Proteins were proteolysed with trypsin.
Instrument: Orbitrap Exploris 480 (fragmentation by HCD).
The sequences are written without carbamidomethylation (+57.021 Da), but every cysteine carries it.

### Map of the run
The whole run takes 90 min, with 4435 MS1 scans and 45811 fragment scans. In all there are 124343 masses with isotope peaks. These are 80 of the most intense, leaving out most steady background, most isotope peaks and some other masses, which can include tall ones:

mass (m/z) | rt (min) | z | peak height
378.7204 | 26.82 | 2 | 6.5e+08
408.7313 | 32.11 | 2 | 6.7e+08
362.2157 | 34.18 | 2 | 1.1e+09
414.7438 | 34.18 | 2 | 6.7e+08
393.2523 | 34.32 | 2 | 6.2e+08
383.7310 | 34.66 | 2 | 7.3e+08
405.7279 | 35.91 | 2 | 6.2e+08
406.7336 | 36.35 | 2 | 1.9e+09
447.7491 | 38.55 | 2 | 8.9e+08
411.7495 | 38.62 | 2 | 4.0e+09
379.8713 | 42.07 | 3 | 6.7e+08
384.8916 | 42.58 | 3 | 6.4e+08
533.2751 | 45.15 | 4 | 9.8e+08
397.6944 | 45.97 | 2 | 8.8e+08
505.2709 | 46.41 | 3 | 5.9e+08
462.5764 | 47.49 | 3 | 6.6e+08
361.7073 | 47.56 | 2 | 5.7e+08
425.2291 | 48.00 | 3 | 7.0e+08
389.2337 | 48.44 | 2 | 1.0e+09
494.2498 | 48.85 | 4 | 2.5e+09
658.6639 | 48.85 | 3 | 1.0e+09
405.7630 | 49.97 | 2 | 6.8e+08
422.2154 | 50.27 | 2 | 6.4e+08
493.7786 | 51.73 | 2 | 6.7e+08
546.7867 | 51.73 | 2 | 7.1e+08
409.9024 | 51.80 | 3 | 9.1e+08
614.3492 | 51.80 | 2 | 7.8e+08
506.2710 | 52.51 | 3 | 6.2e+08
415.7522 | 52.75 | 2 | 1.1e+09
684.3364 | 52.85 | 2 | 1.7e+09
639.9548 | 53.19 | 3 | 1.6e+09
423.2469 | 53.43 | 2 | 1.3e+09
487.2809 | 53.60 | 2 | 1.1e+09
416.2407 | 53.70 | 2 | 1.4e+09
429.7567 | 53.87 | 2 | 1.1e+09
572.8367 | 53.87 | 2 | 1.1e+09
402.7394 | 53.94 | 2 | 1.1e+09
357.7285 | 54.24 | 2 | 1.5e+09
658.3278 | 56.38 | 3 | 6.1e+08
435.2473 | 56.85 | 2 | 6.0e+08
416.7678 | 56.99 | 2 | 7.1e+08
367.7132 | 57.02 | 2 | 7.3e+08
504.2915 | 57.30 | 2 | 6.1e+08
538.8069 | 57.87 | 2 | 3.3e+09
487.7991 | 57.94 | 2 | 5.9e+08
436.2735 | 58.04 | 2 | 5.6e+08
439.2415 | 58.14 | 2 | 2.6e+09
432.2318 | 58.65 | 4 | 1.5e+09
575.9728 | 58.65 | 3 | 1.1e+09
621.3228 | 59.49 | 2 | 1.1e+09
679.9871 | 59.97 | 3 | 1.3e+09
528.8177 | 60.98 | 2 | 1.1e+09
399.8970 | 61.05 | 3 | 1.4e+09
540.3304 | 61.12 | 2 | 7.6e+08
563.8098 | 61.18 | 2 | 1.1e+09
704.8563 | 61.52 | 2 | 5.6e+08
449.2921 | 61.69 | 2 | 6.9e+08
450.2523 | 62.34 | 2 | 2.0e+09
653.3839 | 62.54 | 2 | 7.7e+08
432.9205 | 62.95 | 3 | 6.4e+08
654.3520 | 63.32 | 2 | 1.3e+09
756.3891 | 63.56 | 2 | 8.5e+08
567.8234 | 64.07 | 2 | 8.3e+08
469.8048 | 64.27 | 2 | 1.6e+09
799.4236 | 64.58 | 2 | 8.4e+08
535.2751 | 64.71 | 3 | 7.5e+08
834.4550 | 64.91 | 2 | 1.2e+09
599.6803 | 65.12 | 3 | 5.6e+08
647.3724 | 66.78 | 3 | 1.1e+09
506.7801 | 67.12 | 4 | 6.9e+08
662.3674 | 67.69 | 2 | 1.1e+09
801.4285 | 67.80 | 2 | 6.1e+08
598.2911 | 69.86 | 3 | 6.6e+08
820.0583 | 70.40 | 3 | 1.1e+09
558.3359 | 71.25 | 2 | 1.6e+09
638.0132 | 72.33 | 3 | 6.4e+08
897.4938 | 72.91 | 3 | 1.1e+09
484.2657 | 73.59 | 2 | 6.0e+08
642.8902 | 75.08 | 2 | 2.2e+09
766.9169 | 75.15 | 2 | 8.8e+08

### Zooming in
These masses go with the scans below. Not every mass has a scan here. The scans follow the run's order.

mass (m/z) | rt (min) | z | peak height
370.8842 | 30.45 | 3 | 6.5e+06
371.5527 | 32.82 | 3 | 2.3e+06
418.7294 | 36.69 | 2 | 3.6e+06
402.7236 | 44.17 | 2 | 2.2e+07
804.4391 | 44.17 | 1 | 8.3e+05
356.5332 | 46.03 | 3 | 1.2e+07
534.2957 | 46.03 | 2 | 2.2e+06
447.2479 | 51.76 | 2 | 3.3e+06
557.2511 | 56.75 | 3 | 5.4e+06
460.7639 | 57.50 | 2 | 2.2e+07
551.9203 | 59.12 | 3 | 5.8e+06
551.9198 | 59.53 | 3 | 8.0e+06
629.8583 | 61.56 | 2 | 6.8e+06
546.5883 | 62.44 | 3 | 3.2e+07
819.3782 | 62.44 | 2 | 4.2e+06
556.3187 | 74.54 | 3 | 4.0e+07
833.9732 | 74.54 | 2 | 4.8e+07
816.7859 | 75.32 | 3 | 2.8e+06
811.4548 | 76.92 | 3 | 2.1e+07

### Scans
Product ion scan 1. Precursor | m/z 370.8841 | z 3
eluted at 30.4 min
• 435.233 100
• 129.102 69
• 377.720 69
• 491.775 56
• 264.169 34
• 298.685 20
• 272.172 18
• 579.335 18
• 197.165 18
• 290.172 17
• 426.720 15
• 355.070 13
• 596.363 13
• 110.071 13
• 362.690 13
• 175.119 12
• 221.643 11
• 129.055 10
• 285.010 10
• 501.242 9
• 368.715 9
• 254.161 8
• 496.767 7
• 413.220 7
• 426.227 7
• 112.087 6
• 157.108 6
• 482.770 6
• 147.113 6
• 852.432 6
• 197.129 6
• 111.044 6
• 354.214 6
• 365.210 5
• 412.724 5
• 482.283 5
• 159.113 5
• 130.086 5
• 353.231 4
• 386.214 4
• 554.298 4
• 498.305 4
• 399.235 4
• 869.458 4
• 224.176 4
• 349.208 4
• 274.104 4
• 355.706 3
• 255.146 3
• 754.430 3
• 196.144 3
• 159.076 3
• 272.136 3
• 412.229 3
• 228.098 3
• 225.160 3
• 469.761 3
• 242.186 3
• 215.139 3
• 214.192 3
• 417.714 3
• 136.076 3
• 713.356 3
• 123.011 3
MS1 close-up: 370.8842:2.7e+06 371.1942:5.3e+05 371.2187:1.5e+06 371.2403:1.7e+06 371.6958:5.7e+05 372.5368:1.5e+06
Fragment annotation:
| m/z | ion |
|---|---|
| 112.087 | Imm-R-NH3 |
| 157.108 | y1-H2O |
| 159.076 | internal GT |
| 175.119 | y1 |
| 214.192 | a2 |
| 224.176 | b2-H2O |
| 225.160 | b2-NH3 |
| 242.186 | b2 |
| 254.161 | y2-H2O |
| 255.146 | y2-NH3 |
| 272.172 | y2 |
| 274.104 | internal N[+0.9840]GT |
| 290.172 | y5-NH3^2 |
| 298.685 | y5^2 |
| 349.208 | y6^2 |
| 365.210 | parent-NH3^3 |
| 368.715 | y7-H2O^2 |
| 377.720 | y7^2 |
| 426.227 | y8-H2O^2 |
| 426.720 | y8-NH3^2 |
| 435.233 | y8^2 |
| 482.283 | y4-NH3 |
| 482.770 | y9-H2O^2 |
| 491.775 | y9^2 |
| 579.335 | y5-NH3 |
| 596.363 | y5 |
| 754.430 | y7 |
| 852.432 | y8-NH3 |
| 869.458 | y8 |
Best candidate: KIN[+0.9840]GTPARPR - 99%

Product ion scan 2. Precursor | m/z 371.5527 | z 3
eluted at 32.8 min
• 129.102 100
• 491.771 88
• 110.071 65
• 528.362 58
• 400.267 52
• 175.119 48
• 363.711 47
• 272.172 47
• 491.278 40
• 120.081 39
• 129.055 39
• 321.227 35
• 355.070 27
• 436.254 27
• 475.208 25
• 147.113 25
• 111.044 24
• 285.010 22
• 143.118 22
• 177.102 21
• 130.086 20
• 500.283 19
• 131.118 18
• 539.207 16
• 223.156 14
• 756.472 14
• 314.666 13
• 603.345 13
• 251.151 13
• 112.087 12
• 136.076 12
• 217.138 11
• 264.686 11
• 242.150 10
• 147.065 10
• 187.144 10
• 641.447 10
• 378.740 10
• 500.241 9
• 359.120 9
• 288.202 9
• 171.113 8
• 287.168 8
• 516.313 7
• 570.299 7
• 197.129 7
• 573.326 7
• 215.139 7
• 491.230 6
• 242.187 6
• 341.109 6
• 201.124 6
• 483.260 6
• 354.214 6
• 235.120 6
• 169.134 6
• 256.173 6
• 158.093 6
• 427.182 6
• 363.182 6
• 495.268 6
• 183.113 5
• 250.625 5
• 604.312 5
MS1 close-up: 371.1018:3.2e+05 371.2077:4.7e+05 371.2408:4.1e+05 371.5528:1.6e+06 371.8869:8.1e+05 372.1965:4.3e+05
Fragment annotation:
| m/z | ion |
|---|---|
| 112.087 | Imm-R-NH3 |
| 158.093 | y1-NH3 |
| 175.119 | y1 |
| 242.150 | b2 |
| 256.173 | y4-NH3^2 |
| 264.686 | y4^2 |
| 272.172 | y2 |
| 321.227 | y5^2 |
| 359.120 | internal QDD |
| 378.740 | y6^2 |
| 400.267 | y3 |
| 436.254 | y7^2 |
| 491.278 | y8-H2O^2 |
| 491.771 | y8-NH3^2 |
| 500.283 | y8^2 |
| 528.362 | y4 |
| 641.447 | y5 |
| 756.472 | y6 |
Best candidate: LQDDIKKPR - 99%

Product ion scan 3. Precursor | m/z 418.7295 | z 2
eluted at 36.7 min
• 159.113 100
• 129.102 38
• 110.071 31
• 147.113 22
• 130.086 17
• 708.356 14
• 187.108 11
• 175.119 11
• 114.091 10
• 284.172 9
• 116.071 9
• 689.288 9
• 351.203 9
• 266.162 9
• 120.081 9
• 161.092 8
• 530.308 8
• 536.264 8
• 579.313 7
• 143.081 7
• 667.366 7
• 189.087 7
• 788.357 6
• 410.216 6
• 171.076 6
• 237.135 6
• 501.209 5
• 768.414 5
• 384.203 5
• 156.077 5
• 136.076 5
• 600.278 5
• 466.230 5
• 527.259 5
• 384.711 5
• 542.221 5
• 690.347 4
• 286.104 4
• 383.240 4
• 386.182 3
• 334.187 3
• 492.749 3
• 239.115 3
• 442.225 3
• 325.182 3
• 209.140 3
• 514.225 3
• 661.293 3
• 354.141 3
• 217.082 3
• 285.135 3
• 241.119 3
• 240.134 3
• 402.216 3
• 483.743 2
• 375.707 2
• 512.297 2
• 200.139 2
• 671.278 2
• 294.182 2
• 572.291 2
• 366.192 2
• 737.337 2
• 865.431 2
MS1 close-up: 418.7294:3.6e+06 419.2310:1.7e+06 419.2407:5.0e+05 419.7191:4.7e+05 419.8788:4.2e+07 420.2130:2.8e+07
Fragment annotation:
| m/z | ion |
|---|---|
| 120.081 | Imm-F |
| 129.102 | y1-H2O |
| 130.086 | y1-NH3 |
| 147.113 | y1 |
| 240.134 | b2-H2O |
| 241.119 | b2-NH3 |
| 294.182 | y2 |
| 351.203 | y3 |
| 410.216 | parent-NH3^2 |
| 466.230 | y4 |
| 579.313 | y5 |
| 690.347 | b6 |
| 708.356 | y6 |
Best candidate: KEIDGFK - 99%

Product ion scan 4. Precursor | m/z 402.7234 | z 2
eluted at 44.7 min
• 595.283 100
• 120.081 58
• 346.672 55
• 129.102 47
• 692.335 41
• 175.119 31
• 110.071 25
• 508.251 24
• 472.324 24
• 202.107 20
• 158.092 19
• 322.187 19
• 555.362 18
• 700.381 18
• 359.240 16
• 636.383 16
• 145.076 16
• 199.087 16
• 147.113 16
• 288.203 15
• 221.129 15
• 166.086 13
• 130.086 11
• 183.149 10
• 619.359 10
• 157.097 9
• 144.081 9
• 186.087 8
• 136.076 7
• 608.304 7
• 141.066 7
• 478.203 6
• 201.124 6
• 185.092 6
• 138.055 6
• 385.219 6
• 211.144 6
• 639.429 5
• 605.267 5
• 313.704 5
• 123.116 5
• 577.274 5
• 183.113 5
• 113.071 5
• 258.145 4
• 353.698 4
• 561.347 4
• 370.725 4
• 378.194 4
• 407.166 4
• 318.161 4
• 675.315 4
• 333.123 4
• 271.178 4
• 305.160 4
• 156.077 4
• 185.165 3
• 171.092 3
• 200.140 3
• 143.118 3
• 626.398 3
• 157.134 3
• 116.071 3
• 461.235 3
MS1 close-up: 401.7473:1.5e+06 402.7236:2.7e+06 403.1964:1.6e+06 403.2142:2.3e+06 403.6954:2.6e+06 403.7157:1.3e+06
Fragment annotation:
| m/z | ion |
|---|---|
| 158.092 | a2 |
| 175.119 | y1 |
| 186.087 | b2 |
| 271.178 | y2-NH3 |
| 288.203 | y2 |
| 333.123 | b3 |
| 359.240 | y3 |
| 370.725 | parent-CH4SO^2 |
| 472.324 | y4 |
| 555.362 | y5-CH4SO |
| 619.359 | y5 |
| 626.398 | y6-CH4SO |
Best candidate: NAM[+15.9949]IALR - 99%

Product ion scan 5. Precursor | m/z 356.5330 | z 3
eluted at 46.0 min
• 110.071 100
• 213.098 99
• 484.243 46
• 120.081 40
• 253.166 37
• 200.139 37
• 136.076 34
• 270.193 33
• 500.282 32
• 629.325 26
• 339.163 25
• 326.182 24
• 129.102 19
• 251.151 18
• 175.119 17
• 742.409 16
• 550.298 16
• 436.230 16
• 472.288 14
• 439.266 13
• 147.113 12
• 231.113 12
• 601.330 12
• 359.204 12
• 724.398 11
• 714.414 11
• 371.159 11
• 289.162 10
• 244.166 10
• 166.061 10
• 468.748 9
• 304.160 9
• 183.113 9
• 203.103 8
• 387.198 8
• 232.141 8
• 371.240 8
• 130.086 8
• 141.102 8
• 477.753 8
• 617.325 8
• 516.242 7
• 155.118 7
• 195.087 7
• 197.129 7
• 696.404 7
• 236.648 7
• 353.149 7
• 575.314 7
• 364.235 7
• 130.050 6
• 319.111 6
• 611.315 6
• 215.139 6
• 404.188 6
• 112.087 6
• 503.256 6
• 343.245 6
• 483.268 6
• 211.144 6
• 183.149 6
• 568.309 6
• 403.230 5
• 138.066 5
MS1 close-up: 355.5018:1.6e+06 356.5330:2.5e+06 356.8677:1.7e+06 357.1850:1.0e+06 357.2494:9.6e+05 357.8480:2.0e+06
Fragment annotation:
| m/z | ion |
|---|---|
| 110.071 | Imm-H |
| 112.087 | Imm-R-NH3 |
| 195.087 | y2-H2O |
| 213.098 | y2 |
| 251.151 | internal IH |
| 253.166 | b2-NH3 |
| 270.193 | b2 |
| 326.182 | y3 |
| 343.245 | a3 |
| 364.235 | internal LIH |
| 371.240 | b3 |
| 387.198 | internal RTE |
| 439.266 | y4 |
| 468.748 | y8-H2O^2 |
| 472.288 | a4 |
| 477.753 | y8^2 |
| 500.282 | b4 |
| 516.242 | internal RTEE |
| 550.298 | y5-H2O |
| 568.309 | y5 |
| 601.330 | a5 |
| 611.315 | b5-H2O |
| 629.325 | b5 |
| 714.414 | a6 |
| 724.398 | b6-H2O |
| 742.409 | b6 |
Best candidate: IRTEELIHG - 99%

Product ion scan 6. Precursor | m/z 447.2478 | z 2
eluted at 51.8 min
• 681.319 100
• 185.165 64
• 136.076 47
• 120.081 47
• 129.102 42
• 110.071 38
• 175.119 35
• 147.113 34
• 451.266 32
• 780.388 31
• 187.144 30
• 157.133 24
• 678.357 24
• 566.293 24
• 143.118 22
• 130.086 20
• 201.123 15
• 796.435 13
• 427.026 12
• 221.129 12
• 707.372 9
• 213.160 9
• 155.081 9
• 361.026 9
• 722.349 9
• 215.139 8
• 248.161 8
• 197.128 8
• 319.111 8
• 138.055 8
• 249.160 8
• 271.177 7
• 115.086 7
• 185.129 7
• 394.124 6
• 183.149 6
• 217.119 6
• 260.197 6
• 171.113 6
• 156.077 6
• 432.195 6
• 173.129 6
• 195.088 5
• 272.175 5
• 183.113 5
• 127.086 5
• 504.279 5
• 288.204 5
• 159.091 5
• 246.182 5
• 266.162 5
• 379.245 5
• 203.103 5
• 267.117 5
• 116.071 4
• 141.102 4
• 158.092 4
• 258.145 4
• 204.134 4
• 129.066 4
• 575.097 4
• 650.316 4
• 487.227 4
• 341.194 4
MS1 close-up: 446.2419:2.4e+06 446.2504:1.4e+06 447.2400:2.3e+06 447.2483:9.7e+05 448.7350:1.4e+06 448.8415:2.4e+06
Fragment annotation:
| m/z | ion |
|---|---|
| 120.081 | Imm-F |
| 127.086 | a2 |
| 129.102 | y1-H2O |
| 130.086 | y1-NH3 |
| 147.113 | y1 |
| 155.081 | b2 |
| 260.197 | y2 |
| 487.227 | b5 |
| 796.435 | y7 |
Best candidate: PGFGQFIK - 75%

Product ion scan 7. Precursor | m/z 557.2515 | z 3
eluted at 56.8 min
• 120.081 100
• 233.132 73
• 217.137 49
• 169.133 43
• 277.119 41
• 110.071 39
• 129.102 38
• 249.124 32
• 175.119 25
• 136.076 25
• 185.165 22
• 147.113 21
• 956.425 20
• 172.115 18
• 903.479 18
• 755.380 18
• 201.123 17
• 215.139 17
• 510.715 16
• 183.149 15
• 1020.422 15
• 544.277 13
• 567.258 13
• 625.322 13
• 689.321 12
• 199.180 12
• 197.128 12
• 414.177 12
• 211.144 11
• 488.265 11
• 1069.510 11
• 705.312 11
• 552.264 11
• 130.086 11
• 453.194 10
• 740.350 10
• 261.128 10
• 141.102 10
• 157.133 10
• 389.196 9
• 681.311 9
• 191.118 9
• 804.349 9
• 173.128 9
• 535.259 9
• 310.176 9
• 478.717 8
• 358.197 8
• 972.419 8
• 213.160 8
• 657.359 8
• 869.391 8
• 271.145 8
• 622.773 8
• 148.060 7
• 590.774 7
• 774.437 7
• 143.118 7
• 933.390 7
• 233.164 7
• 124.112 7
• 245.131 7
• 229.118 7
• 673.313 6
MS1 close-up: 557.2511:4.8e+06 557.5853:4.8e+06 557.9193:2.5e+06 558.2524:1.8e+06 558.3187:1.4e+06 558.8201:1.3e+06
Fragment annotation:
| m/z | ion |
|---|---|
| 110.071 | Imm-H |
| 120.081 | Imm-F |
| 175.119 | y1 |
| 197.128 | b2-CH4SO |
| 233.132 | a2 |
| 261.128 | b2 |
| 389.196 | y3-CH4SO |
| 453.194 | y3 |
| 478.717 | y8-CH4SO^2 |
| 488.265 | y4-CH4SO |
| 510.715 | y8^2 |
| 535.259 | y9-CH4SO^2 |
| 552.264 | y4 |
| 567.258 | y9^2 |
| 622.773 | y10-H2O^2 |
| 625.322 | y5-CH4SO |
| 673.313 | y11-CH4SO^2 |
| 689.321 | y5 |
| 705.312 | y11^2 |
| 740.350 | y6-CH4SO |
| 804.349 | y6 |
| 869.391 | y7-CH4SO |
| 933.390 | y7 |
| 956.425 | y8-CH4SO |
| 1020.422 | y8 |
| 1069.510 | y9-CH4SO |
Best candidate: M[+15.9949]IFELSEDHVM[+15.9949]MR - 50%; or M[+15.9949]IFELSEDHVMM[+15.9949]R - 50%
Too few site-determining ions to place the modification firmly.

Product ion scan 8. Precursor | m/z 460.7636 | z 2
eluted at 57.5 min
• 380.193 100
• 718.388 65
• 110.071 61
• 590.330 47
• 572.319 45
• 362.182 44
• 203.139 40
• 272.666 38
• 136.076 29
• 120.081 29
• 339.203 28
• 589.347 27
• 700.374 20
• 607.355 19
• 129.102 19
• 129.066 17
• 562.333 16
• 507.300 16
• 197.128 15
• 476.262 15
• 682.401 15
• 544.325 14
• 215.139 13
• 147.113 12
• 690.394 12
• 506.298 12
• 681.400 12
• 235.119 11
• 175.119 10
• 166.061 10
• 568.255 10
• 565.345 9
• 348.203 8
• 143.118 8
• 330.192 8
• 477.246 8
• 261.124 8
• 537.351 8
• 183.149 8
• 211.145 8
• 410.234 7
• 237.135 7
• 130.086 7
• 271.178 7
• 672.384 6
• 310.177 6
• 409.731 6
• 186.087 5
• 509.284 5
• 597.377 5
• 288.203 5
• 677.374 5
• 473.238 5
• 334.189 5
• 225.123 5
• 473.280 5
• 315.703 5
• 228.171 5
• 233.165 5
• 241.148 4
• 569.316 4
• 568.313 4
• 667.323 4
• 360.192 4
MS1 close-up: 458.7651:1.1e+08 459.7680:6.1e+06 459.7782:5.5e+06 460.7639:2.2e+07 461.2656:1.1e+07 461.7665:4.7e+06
Fragment annotation:
| m/z | ion |
|---|---|
| 110.071 | Imm-H |
| 183.149 | internal PL-CO |
| 203.139 | y2 |
| 211.145 | internal PL |
| 215.139 | a2 |
| 225.123 | b2-H2O |
| 235.119 | internal HP |
| 339.203 | internal PLQ |
| 348.203 | internal LHP |
| 362.182 | b3-H2O |
| 380.193 | b3 |
| 476.262 | internal HPLQ |
| 477.246 | b4 |
| 562.333 | a5 |
| 572.319 | b5-H2O |
| 590.330 | b5 |
| 690.394 | a6 |
| 700.374 | b6-H2O |
| 718.388 | b6 |
Best candidate: ELHPLQLA - 95%

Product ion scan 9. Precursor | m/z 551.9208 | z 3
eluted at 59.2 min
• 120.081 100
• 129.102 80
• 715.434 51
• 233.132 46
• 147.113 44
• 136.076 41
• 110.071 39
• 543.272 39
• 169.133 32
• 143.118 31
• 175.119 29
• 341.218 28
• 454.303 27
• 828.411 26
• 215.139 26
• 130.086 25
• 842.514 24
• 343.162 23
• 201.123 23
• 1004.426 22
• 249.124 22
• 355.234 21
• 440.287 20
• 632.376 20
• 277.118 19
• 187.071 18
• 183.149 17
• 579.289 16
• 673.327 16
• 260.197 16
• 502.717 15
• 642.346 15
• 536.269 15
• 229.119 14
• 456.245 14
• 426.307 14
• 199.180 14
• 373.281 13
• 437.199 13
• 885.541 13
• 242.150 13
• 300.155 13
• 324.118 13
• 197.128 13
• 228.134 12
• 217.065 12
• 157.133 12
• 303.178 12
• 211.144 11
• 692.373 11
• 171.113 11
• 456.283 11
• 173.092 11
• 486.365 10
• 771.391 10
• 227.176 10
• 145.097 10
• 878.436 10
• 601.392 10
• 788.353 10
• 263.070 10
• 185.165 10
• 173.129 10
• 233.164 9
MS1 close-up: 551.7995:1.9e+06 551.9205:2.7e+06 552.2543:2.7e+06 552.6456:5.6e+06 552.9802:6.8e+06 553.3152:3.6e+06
Fragment annotation:
| m/z | ion |
|---|---|
| 110.071 | Imm-H |
| 120.081 | Imm-F |
| 175.119 | y1 |
| 197.128 | b2-CH4SO |
| 233.132 | a2 |
| 437.199 | y3 |
| 502.717 | y8^2 |
| 536.269 | y4 |
| 673.327 | y5 |
| 788.353 | y6 |
| 1004.426 | y8 |
Best candidate: M[+15.9949]IFELSEDHVMMR - 99%
Probably mixed in: KVEVEGEGLNDILIK/3 at m/z 552.65, with y1 147.113, y2 260.197, y3 373.281, b4 456.283, y4 486.365, y5 601.392, b6 642.346, y6 715.434, b7 771.391, b8 828.411, y8 885.541

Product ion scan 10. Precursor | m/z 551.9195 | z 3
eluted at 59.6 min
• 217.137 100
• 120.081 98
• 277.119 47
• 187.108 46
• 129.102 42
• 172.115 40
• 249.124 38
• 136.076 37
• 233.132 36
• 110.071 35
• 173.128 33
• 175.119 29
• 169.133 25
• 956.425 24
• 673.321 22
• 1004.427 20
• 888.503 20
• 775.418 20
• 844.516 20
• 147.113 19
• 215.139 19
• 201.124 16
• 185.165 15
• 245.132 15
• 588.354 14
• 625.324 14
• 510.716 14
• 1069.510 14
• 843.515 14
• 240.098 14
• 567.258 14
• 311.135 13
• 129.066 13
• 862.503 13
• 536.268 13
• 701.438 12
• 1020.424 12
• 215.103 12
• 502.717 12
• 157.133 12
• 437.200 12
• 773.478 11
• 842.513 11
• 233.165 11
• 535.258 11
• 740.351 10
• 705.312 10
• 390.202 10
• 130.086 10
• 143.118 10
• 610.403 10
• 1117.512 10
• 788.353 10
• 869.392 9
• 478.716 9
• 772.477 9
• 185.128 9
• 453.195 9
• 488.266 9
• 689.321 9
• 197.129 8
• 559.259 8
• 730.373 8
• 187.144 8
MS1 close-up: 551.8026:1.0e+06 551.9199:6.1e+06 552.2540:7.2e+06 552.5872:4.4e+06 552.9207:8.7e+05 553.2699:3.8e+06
Fragment annotation:
| m/z | ion |
|---|---|
| 110.071 | Imm-H |
| 120.081 | Imm-F |
| 175.119 | y1 |
| 197.129 | b2-CH4SO |
| 233.132 | a2 |
| 390.202 | internal IFE |
| 437.200 | y3 |
| 502.717 | y8^2 |
| 536.268 | y4 |
| 559.259 | y9^2 |
| 673.321 | y5 |
| 788.353 | y6 |
| 1004.427 | y8 |
| 1117.512 | y9 |
Best candidate: M[+15.9949]IFELSEDHVMMR - 35%; or MIFELSEDHVM[+15.9949]MR - 35%; or MIFELSEDHVMM[+15.9949]R - 25%
Too few site-determining ions to place the modification firmly.

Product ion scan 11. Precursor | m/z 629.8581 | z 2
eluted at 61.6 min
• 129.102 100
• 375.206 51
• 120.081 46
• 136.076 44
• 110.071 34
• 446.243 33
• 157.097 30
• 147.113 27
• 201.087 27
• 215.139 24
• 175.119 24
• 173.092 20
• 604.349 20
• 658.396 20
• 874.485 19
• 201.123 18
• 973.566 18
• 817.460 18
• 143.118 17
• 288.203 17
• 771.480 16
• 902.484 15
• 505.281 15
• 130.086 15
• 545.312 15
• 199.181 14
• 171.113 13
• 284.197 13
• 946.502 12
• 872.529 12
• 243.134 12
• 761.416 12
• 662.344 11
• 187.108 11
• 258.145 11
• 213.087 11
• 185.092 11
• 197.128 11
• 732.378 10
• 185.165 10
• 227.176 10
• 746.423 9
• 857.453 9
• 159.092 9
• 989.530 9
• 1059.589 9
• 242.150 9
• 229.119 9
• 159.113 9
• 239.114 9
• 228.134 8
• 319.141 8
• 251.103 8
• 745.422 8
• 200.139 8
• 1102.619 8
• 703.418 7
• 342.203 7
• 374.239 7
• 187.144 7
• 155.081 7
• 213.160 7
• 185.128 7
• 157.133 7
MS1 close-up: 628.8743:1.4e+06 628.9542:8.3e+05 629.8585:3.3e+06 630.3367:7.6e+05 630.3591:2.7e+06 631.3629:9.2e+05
Fragment annotation:
| m/z | ion |
|---|---|
| 129.102 | a2 |
| 130.086 | y1-NH3 |
| 147.113 | y1 |
| 157.097 | b2 |
| 258.145 | a3 |
| 284.197 | internal LVA |
| 375.206 | y3 |
| 446.243 | y4 |
| 545.312 | y5 |
| 658.396 | y6 |
| 771.480 | y7 |
| 872.529 | y8 |
| 1102.619 | y10 |
Best candidate: GVETTLLVAPMK - 99%

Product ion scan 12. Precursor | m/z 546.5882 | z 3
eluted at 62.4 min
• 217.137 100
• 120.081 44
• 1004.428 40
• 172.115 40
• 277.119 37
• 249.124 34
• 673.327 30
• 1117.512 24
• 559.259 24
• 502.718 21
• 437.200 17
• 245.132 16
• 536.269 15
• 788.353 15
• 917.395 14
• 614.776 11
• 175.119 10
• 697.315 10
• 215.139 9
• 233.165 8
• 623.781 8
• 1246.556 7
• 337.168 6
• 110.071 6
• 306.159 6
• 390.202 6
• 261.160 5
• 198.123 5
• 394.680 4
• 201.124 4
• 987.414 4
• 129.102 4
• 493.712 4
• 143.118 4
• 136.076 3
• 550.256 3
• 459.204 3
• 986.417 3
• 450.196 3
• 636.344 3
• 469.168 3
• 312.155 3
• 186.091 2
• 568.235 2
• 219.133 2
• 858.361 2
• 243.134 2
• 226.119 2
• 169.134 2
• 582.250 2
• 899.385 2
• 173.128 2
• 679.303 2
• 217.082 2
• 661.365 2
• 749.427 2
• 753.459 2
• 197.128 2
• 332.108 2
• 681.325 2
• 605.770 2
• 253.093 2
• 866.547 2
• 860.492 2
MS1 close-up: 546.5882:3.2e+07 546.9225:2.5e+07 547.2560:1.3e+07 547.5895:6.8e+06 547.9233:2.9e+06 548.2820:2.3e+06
Relative to scan 9, this peptide measures about 16.00 Da lighter. Recurring here: that scan's y1, y3, y4, y5, y6, y8 and y8^2.
Fragment annotation:
| m/z | ion |
|---|---|
| 110.071 | Imm-H |
| 120.081 | Imm-F |
| 173.128 | internal LS-CO |
| 175.119 | y1 |
| 201.124 | internal LS |
| 215.139 | internal EL-CO |
| 217.082 | internal SE |
| 217.137 | a2 |
| 233.165 | internal IF-CO |
| 243.134 | internal EL |
| 245.132 | b2 |
| 249.124 | internal FE-CO |
| 253.093 | internal DH |
| 261.160 | internal IF |
| 277.119 | internal FE |
| 306.159 | y2 |
| 332.108 | internal SED |
| 337.168 | y5^2 |
| 390.202 | internal IFE |
| 394.680 | y6^2 |
| 437.200 | y3 |
| 450.196 | y7-H2O^2 |
| 459.204 | y7^2 |
| 469.168 | internal SEDH |
| 493.712 | y8-H2O^2 |
| 502.718 | y8^2 |
| 536.269 | y4 |
| 550.256 | y9-H2O^2 |
| 559.259 | y9^2 |
| 614.776 | y10-H2O^2 |
| 623.781 | y10^2 |
| 673.327 | y5 |
| 697.315 | y11^2 |
| 788.353 | y6 |
| 899.385 | y7-H2O |
| 917.395 | y7 |
| 986.417 | y8-H2O |
| 1004.428 | y8 |
| 1117.512 | y9 |
| 1246.556 | y10 |
Best candidate: MIFELSEDHVMMR - 99%

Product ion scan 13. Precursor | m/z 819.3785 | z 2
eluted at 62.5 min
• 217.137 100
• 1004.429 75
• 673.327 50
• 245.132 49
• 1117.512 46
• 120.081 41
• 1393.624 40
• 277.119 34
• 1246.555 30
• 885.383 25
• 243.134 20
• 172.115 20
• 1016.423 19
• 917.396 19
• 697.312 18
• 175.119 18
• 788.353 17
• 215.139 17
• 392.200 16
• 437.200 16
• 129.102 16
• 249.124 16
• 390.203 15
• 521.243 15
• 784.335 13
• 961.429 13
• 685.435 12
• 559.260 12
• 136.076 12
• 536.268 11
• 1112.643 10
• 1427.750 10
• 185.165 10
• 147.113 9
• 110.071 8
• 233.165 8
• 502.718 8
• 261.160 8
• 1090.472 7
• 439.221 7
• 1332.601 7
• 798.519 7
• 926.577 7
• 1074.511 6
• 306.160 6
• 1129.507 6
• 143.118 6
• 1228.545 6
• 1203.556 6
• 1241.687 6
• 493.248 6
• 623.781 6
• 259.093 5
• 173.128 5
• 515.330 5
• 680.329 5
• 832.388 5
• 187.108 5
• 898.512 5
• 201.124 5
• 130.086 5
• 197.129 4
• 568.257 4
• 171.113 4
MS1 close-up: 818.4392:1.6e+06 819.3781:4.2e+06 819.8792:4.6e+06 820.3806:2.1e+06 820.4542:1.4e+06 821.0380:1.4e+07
The same neutral mass as scan 12, at another charge and at about the same time. Recurring here: scan 12's y7, y8, y8^2, y9, y9^2, y10, y10^2 and y11^2.
Fragment annotation:
| m/z | ion |
|---|---|
| 110.071 | Imm-H |
| 120.081 | Imm-F |
| 173.128 | internal LS-CO |
| 175.119 | y1 |
| 201.124 | internal LS |
| 215.139 | internal EL-CO |
| 217.137 | a2 |
| 233.165 | internal IF-CO |
| 243.134 | internal EL |
| 245.132 | b2 |
| 249.124 | internal FE-CO |
| 261.160 | internal IF |
| 277.119 | internal FE |
| 306.160 | y2 |
| 390.203 | internal IFE |
| 392.200 | b3 |
| 437.200 | y3 |
| 493.248 | a4 |
| 502.718 | y8^2 |
| 521.243 | b4 |
| 536.268 | y4 |
| 559.260 | y9^2 |
| 623.781 | y10^2 |
| 673.327 | y5 |
| 697.312 | y11^2 |
| 788.353 | y6 |
| 832.388 | b7-H2O |
| 917.396 | y7 |
| 1004.429 | y8 |
| 1117.512 | y9 |
| 1228.545 | y10-H2O |
| 1246.555 | y10 |
| 1332.601 | b11 |
| 1393.624 | y11 |
Best candidate: MIFELSEDHVMMR - 99%

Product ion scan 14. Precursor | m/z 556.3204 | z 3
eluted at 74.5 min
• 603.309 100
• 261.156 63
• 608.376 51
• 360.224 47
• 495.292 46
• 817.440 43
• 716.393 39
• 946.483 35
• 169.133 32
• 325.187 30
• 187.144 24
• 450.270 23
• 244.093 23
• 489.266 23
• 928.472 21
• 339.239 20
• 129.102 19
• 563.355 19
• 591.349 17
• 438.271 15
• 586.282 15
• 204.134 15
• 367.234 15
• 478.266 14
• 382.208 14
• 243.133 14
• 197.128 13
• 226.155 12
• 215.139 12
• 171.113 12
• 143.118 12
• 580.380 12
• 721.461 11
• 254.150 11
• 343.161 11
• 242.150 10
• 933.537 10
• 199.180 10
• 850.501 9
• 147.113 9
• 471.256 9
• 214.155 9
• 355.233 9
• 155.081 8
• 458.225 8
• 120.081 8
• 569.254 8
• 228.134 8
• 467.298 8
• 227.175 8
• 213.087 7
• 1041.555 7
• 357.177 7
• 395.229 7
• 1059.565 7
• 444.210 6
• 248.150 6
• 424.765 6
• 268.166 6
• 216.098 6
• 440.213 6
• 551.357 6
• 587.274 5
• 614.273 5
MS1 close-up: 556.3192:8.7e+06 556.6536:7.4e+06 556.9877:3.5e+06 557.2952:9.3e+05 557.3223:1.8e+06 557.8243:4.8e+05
Fragment annotation:
| m/z | ion |
|---|---|
| 129.102 | y1-H2O |
| 143.118 | a2 |
| 147.113 | y1 |
| 155.081 | internal GP |
| 169.133 | internal PV-CO |
| 171.113 | b2 |
| 187.144 | internal TL-CO |
| 197.128 | internal PV |
| 199.180 | internal LL-CO |
| 204.134 | y2 |
| 214.155 | internal QL-CO |
| 215.139 | internal TL |
| 216.098 | internal NE-CO |
| 227.175 | internal LL |
| 228.134 | internal VQ |
| 242.150 | internal QL |
| 243.133 | internal LE |
| 244.093 | internal NE |
| 254.150 | internal GPV |
| 261.156 | y3 |
| 268.166 | b3 |
| 325.187 | internal PVQ |
| 339.239 | a4 |
| 343.161 | internal NEV |
| 355.233 | internal QLL |
| 357.177 | internal LNE |
| 360.224 | y4 |
| 367.234 | b4 |
| 382.208 | internal GPVQ |
| 438.271 | internal PVQL |
| 458.225 | internal ETLN |
| 467.298 | a5 |
| 471.256 | y5-H2O |
| 478.266 | b5-NH3 |
| 489.266 | y5 |
| 495.292 | b5 |
| 551.357 | internal PVQLL |
| 580.380 | a6 |
| 586.282 | y6-NH3 |
| 591.349 | b6-NH3 |
| 603.309 | y6 |
| 608.376 | b6 |
| 716.393 | y7 |
| 721.461 | b7 |
| 817.440 | y8 |
| 850.501 | b8 |
| 928.472 | y9-H2O |
| 933.537 | b9-H2O |
| 946.483 | y9 |
| 1041.555 | y10-H2O |
| 1059.565 | y10 |
Best candidate: LGPVQLLETLNEVGGK - 99%

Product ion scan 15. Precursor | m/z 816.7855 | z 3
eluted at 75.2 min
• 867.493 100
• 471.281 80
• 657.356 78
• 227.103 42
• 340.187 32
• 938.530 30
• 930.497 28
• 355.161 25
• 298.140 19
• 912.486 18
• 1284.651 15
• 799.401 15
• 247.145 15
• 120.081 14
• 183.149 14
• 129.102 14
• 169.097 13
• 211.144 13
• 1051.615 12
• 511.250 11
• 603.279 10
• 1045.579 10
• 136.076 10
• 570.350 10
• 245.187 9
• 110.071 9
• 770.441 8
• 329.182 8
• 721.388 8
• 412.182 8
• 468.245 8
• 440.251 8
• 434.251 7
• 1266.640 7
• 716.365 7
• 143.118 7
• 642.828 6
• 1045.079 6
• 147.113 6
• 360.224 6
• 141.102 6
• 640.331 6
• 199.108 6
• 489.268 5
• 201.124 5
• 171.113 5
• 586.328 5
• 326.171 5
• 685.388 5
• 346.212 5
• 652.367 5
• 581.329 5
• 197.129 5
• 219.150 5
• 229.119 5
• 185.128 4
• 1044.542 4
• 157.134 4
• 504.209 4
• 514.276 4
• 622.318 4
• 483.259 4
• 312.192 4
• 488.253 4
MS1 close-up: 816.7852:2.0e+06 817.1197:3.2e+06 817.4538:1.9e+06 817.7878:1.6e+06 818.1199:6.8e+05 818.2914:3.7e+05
Fragment annotation:
| m/z | ion |
|---|---|
| 129.102 | y1-H2O |
| 141.102 | internal PA-CO |
| 143.118 | internal GL-CO |
| 147.113 | y1 |
| 157.134 | internal LA-CO |
| 169.097 | internal PA |
| 171.113 | internal GL |
| 183.149 | internal LP-CO |
| 185.128 | internal LA |
| 201.124 | a2 |
| 211.144 | internal LP |
| 229.119 | b2 |
| 298.140 | internal PAE |
| 312.192 | internal TLP |
| 329.182 | y6^2 |
| 355.161 | internal PAEG |
| 360.224 | y3 |
| 412.182 | internal PAEN |
| 434.251 | y8^2 |
| 468.245 | internal PAEGL |
| 489.268 | y4 |
| 504.209 | b5 |
| 511.250 | internal PAENV |
| 581.329 | internal PAEGLL |
| 603.279 | b6 |
| 622.318 | internal PLPAEN |
| 640.331 | y6-NH3 |
| 652.367 | b7-CH4SO |
| 657.356 | y6 |
| 716.365 | b7 |
| 770.441 | y7 |
| 799.401 | b8-H2O |
| 867.493 | y8 |
| 912.486 | b9-H2O |
| 930.497 | b9 |
| 938.530 | y9 |
| 1051.615 | y10 |
| 1266.640 | b13-H2O |
| 1284.651 | b13 |
Best candidate: LDAGM[+15.9949]VLTLPAEGLLAPLPAENVK - 99%

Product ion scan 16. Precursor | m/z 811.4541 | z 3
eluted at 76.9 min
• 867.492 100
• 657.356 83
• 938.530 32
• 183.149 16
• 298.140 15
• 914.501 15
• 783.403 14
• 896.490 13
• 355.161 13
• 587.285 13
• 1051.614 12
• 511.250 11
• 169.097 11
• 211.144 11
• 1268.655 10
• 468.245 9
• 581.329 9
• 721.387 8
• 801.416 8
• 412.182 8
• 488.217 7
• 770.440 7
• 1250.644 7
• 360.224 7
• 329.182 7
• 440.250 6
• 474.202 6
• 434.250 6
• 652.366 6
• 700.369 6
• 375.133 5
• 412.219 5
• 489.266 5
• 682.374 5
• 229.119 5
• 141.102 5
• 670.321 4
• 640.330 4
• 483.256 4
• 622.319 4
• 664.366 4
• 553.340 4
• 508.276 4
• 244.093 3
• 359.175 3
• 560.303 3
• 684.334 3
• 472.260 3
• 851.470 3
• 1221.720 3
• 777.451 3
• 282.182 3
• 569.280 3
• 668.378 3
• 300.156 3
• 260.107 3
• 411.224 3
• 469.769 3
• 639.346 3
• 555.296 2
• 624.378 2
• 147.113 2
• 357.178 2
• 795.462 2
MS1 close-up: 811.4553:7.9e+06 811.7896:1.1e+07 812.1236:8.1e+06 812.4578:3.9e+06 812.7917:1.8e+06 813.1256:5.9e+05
Against scan 15, this peptide measures about 15.99 Da lighter. The peaks in common include that scan's y4, y6, y6^2, y7, y8, y8^2, y9 and y10. Shifted by that mass: that scan's b5 to 488.217, b6 to 587.285, b7 to 700.369, b9 to 914.501, b13 to 1268.655.
Fragment annotation:
| m/z | ion |
|---|---|
| 141.102 | internal PA-CO |
| 147.113 | y1 |
| 169.097 | internal PA |
| 183.149 | internal LP-CO |
| 211.144 | internal LP |
| 229.119 | b2 |
| 244.093 | internal EN |
| 260.107 | internal AGM |
| 282.182 | internal LPA |
| 298.140 | internal PAE |
| 300.156 | b3 |
| 329.182 | y6^2 |
| 355.161 | internal PAEG |
| 357.178 | b4 |
| 359.175 | internal AGMV |
| 360.224 | y3 |
| 375.133 | internal DAGM |
| 411.224 | internal LPAE |
| 412.182 | internal PAEN |
| 434.250 | y8^2 |
| 468.245 | internal PAEGL |
| 469.769 | y9^2 |
| 488.217 | b5 |
| 489.266 | y4 |
| 508.276 | internal PLPAE |
| 511.250 | internal PAENV |
| 560.303 | y5 |
| 569.280 | b6-H2O |
| 581.329 | internal PAEGLL |
| 587.285 | b6 |
| 622.319 | internal PLPAEN |
| 639.346 | y6-H2O |
| 640.330 | y6-NH3 |
| 657.356 | y6 |
| 700.369 | b7 |
| 770.440 | y7 |
| 783.403 | b8-H2O |
| 801.416 | b8 |
| 867.492 | y8 |
| 896.490 | b9-H2O |
| 914.501 | b9 |
| 938.530 | y9 |
| 1051.614 | y10 |
| 1221.720 | y12 |
| 1250.644 | b13-H2O |
| 1268.655 | b13 |
Best candidate: LDAGMVLTLPAEGLLAPLPAENVK - 99%

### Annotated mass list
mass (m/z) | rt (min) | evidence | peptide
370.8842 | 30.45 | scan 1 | KIN[+0.9840]GTPARPR
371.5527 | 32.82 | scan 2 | LQDDIKKPR
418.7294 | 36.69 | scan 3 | KEIDGFK
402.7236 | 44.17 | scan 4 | NAM[+15.9949]IALR
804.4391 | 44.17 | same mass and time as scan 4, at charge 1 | NAM[+15.9949]IALR
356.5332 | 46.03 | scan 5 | IRTEELIHG
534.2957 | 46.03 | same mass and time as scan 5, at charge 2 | IRTEELIHG
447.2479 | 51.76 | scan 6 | PGFGQFIK (uncertain)
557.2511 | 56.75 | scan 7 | M[+15.9949]IFELSEDHVM[+15.9949]MR (site uncertain)
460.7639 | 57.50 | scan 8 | ELHPLQLA
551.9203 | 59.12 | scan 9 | M[+15.9949]IFELSEDHVMMR
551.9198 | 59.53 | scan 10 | M[+15.9949]IFELSEDHVMMR (site uncertain)
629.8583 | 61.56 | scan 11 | GVETTLLVAPMK
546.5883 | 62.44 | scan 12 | MIFELSEDHVMMR
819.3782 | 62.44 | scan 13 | MIFELSEDHVMMR
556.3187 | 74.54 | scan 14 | LGPVQLLETLNEVGGK
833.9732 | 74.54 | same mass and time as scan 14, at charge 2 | LGPVQLLETLNEVGGK
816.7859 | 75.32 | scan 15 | LDAGM[+15.9949]VLTLPAEGLLAPLPAENVK
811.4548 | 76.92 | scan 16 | LDAGMVLTLPAEGLLAPLPAENVK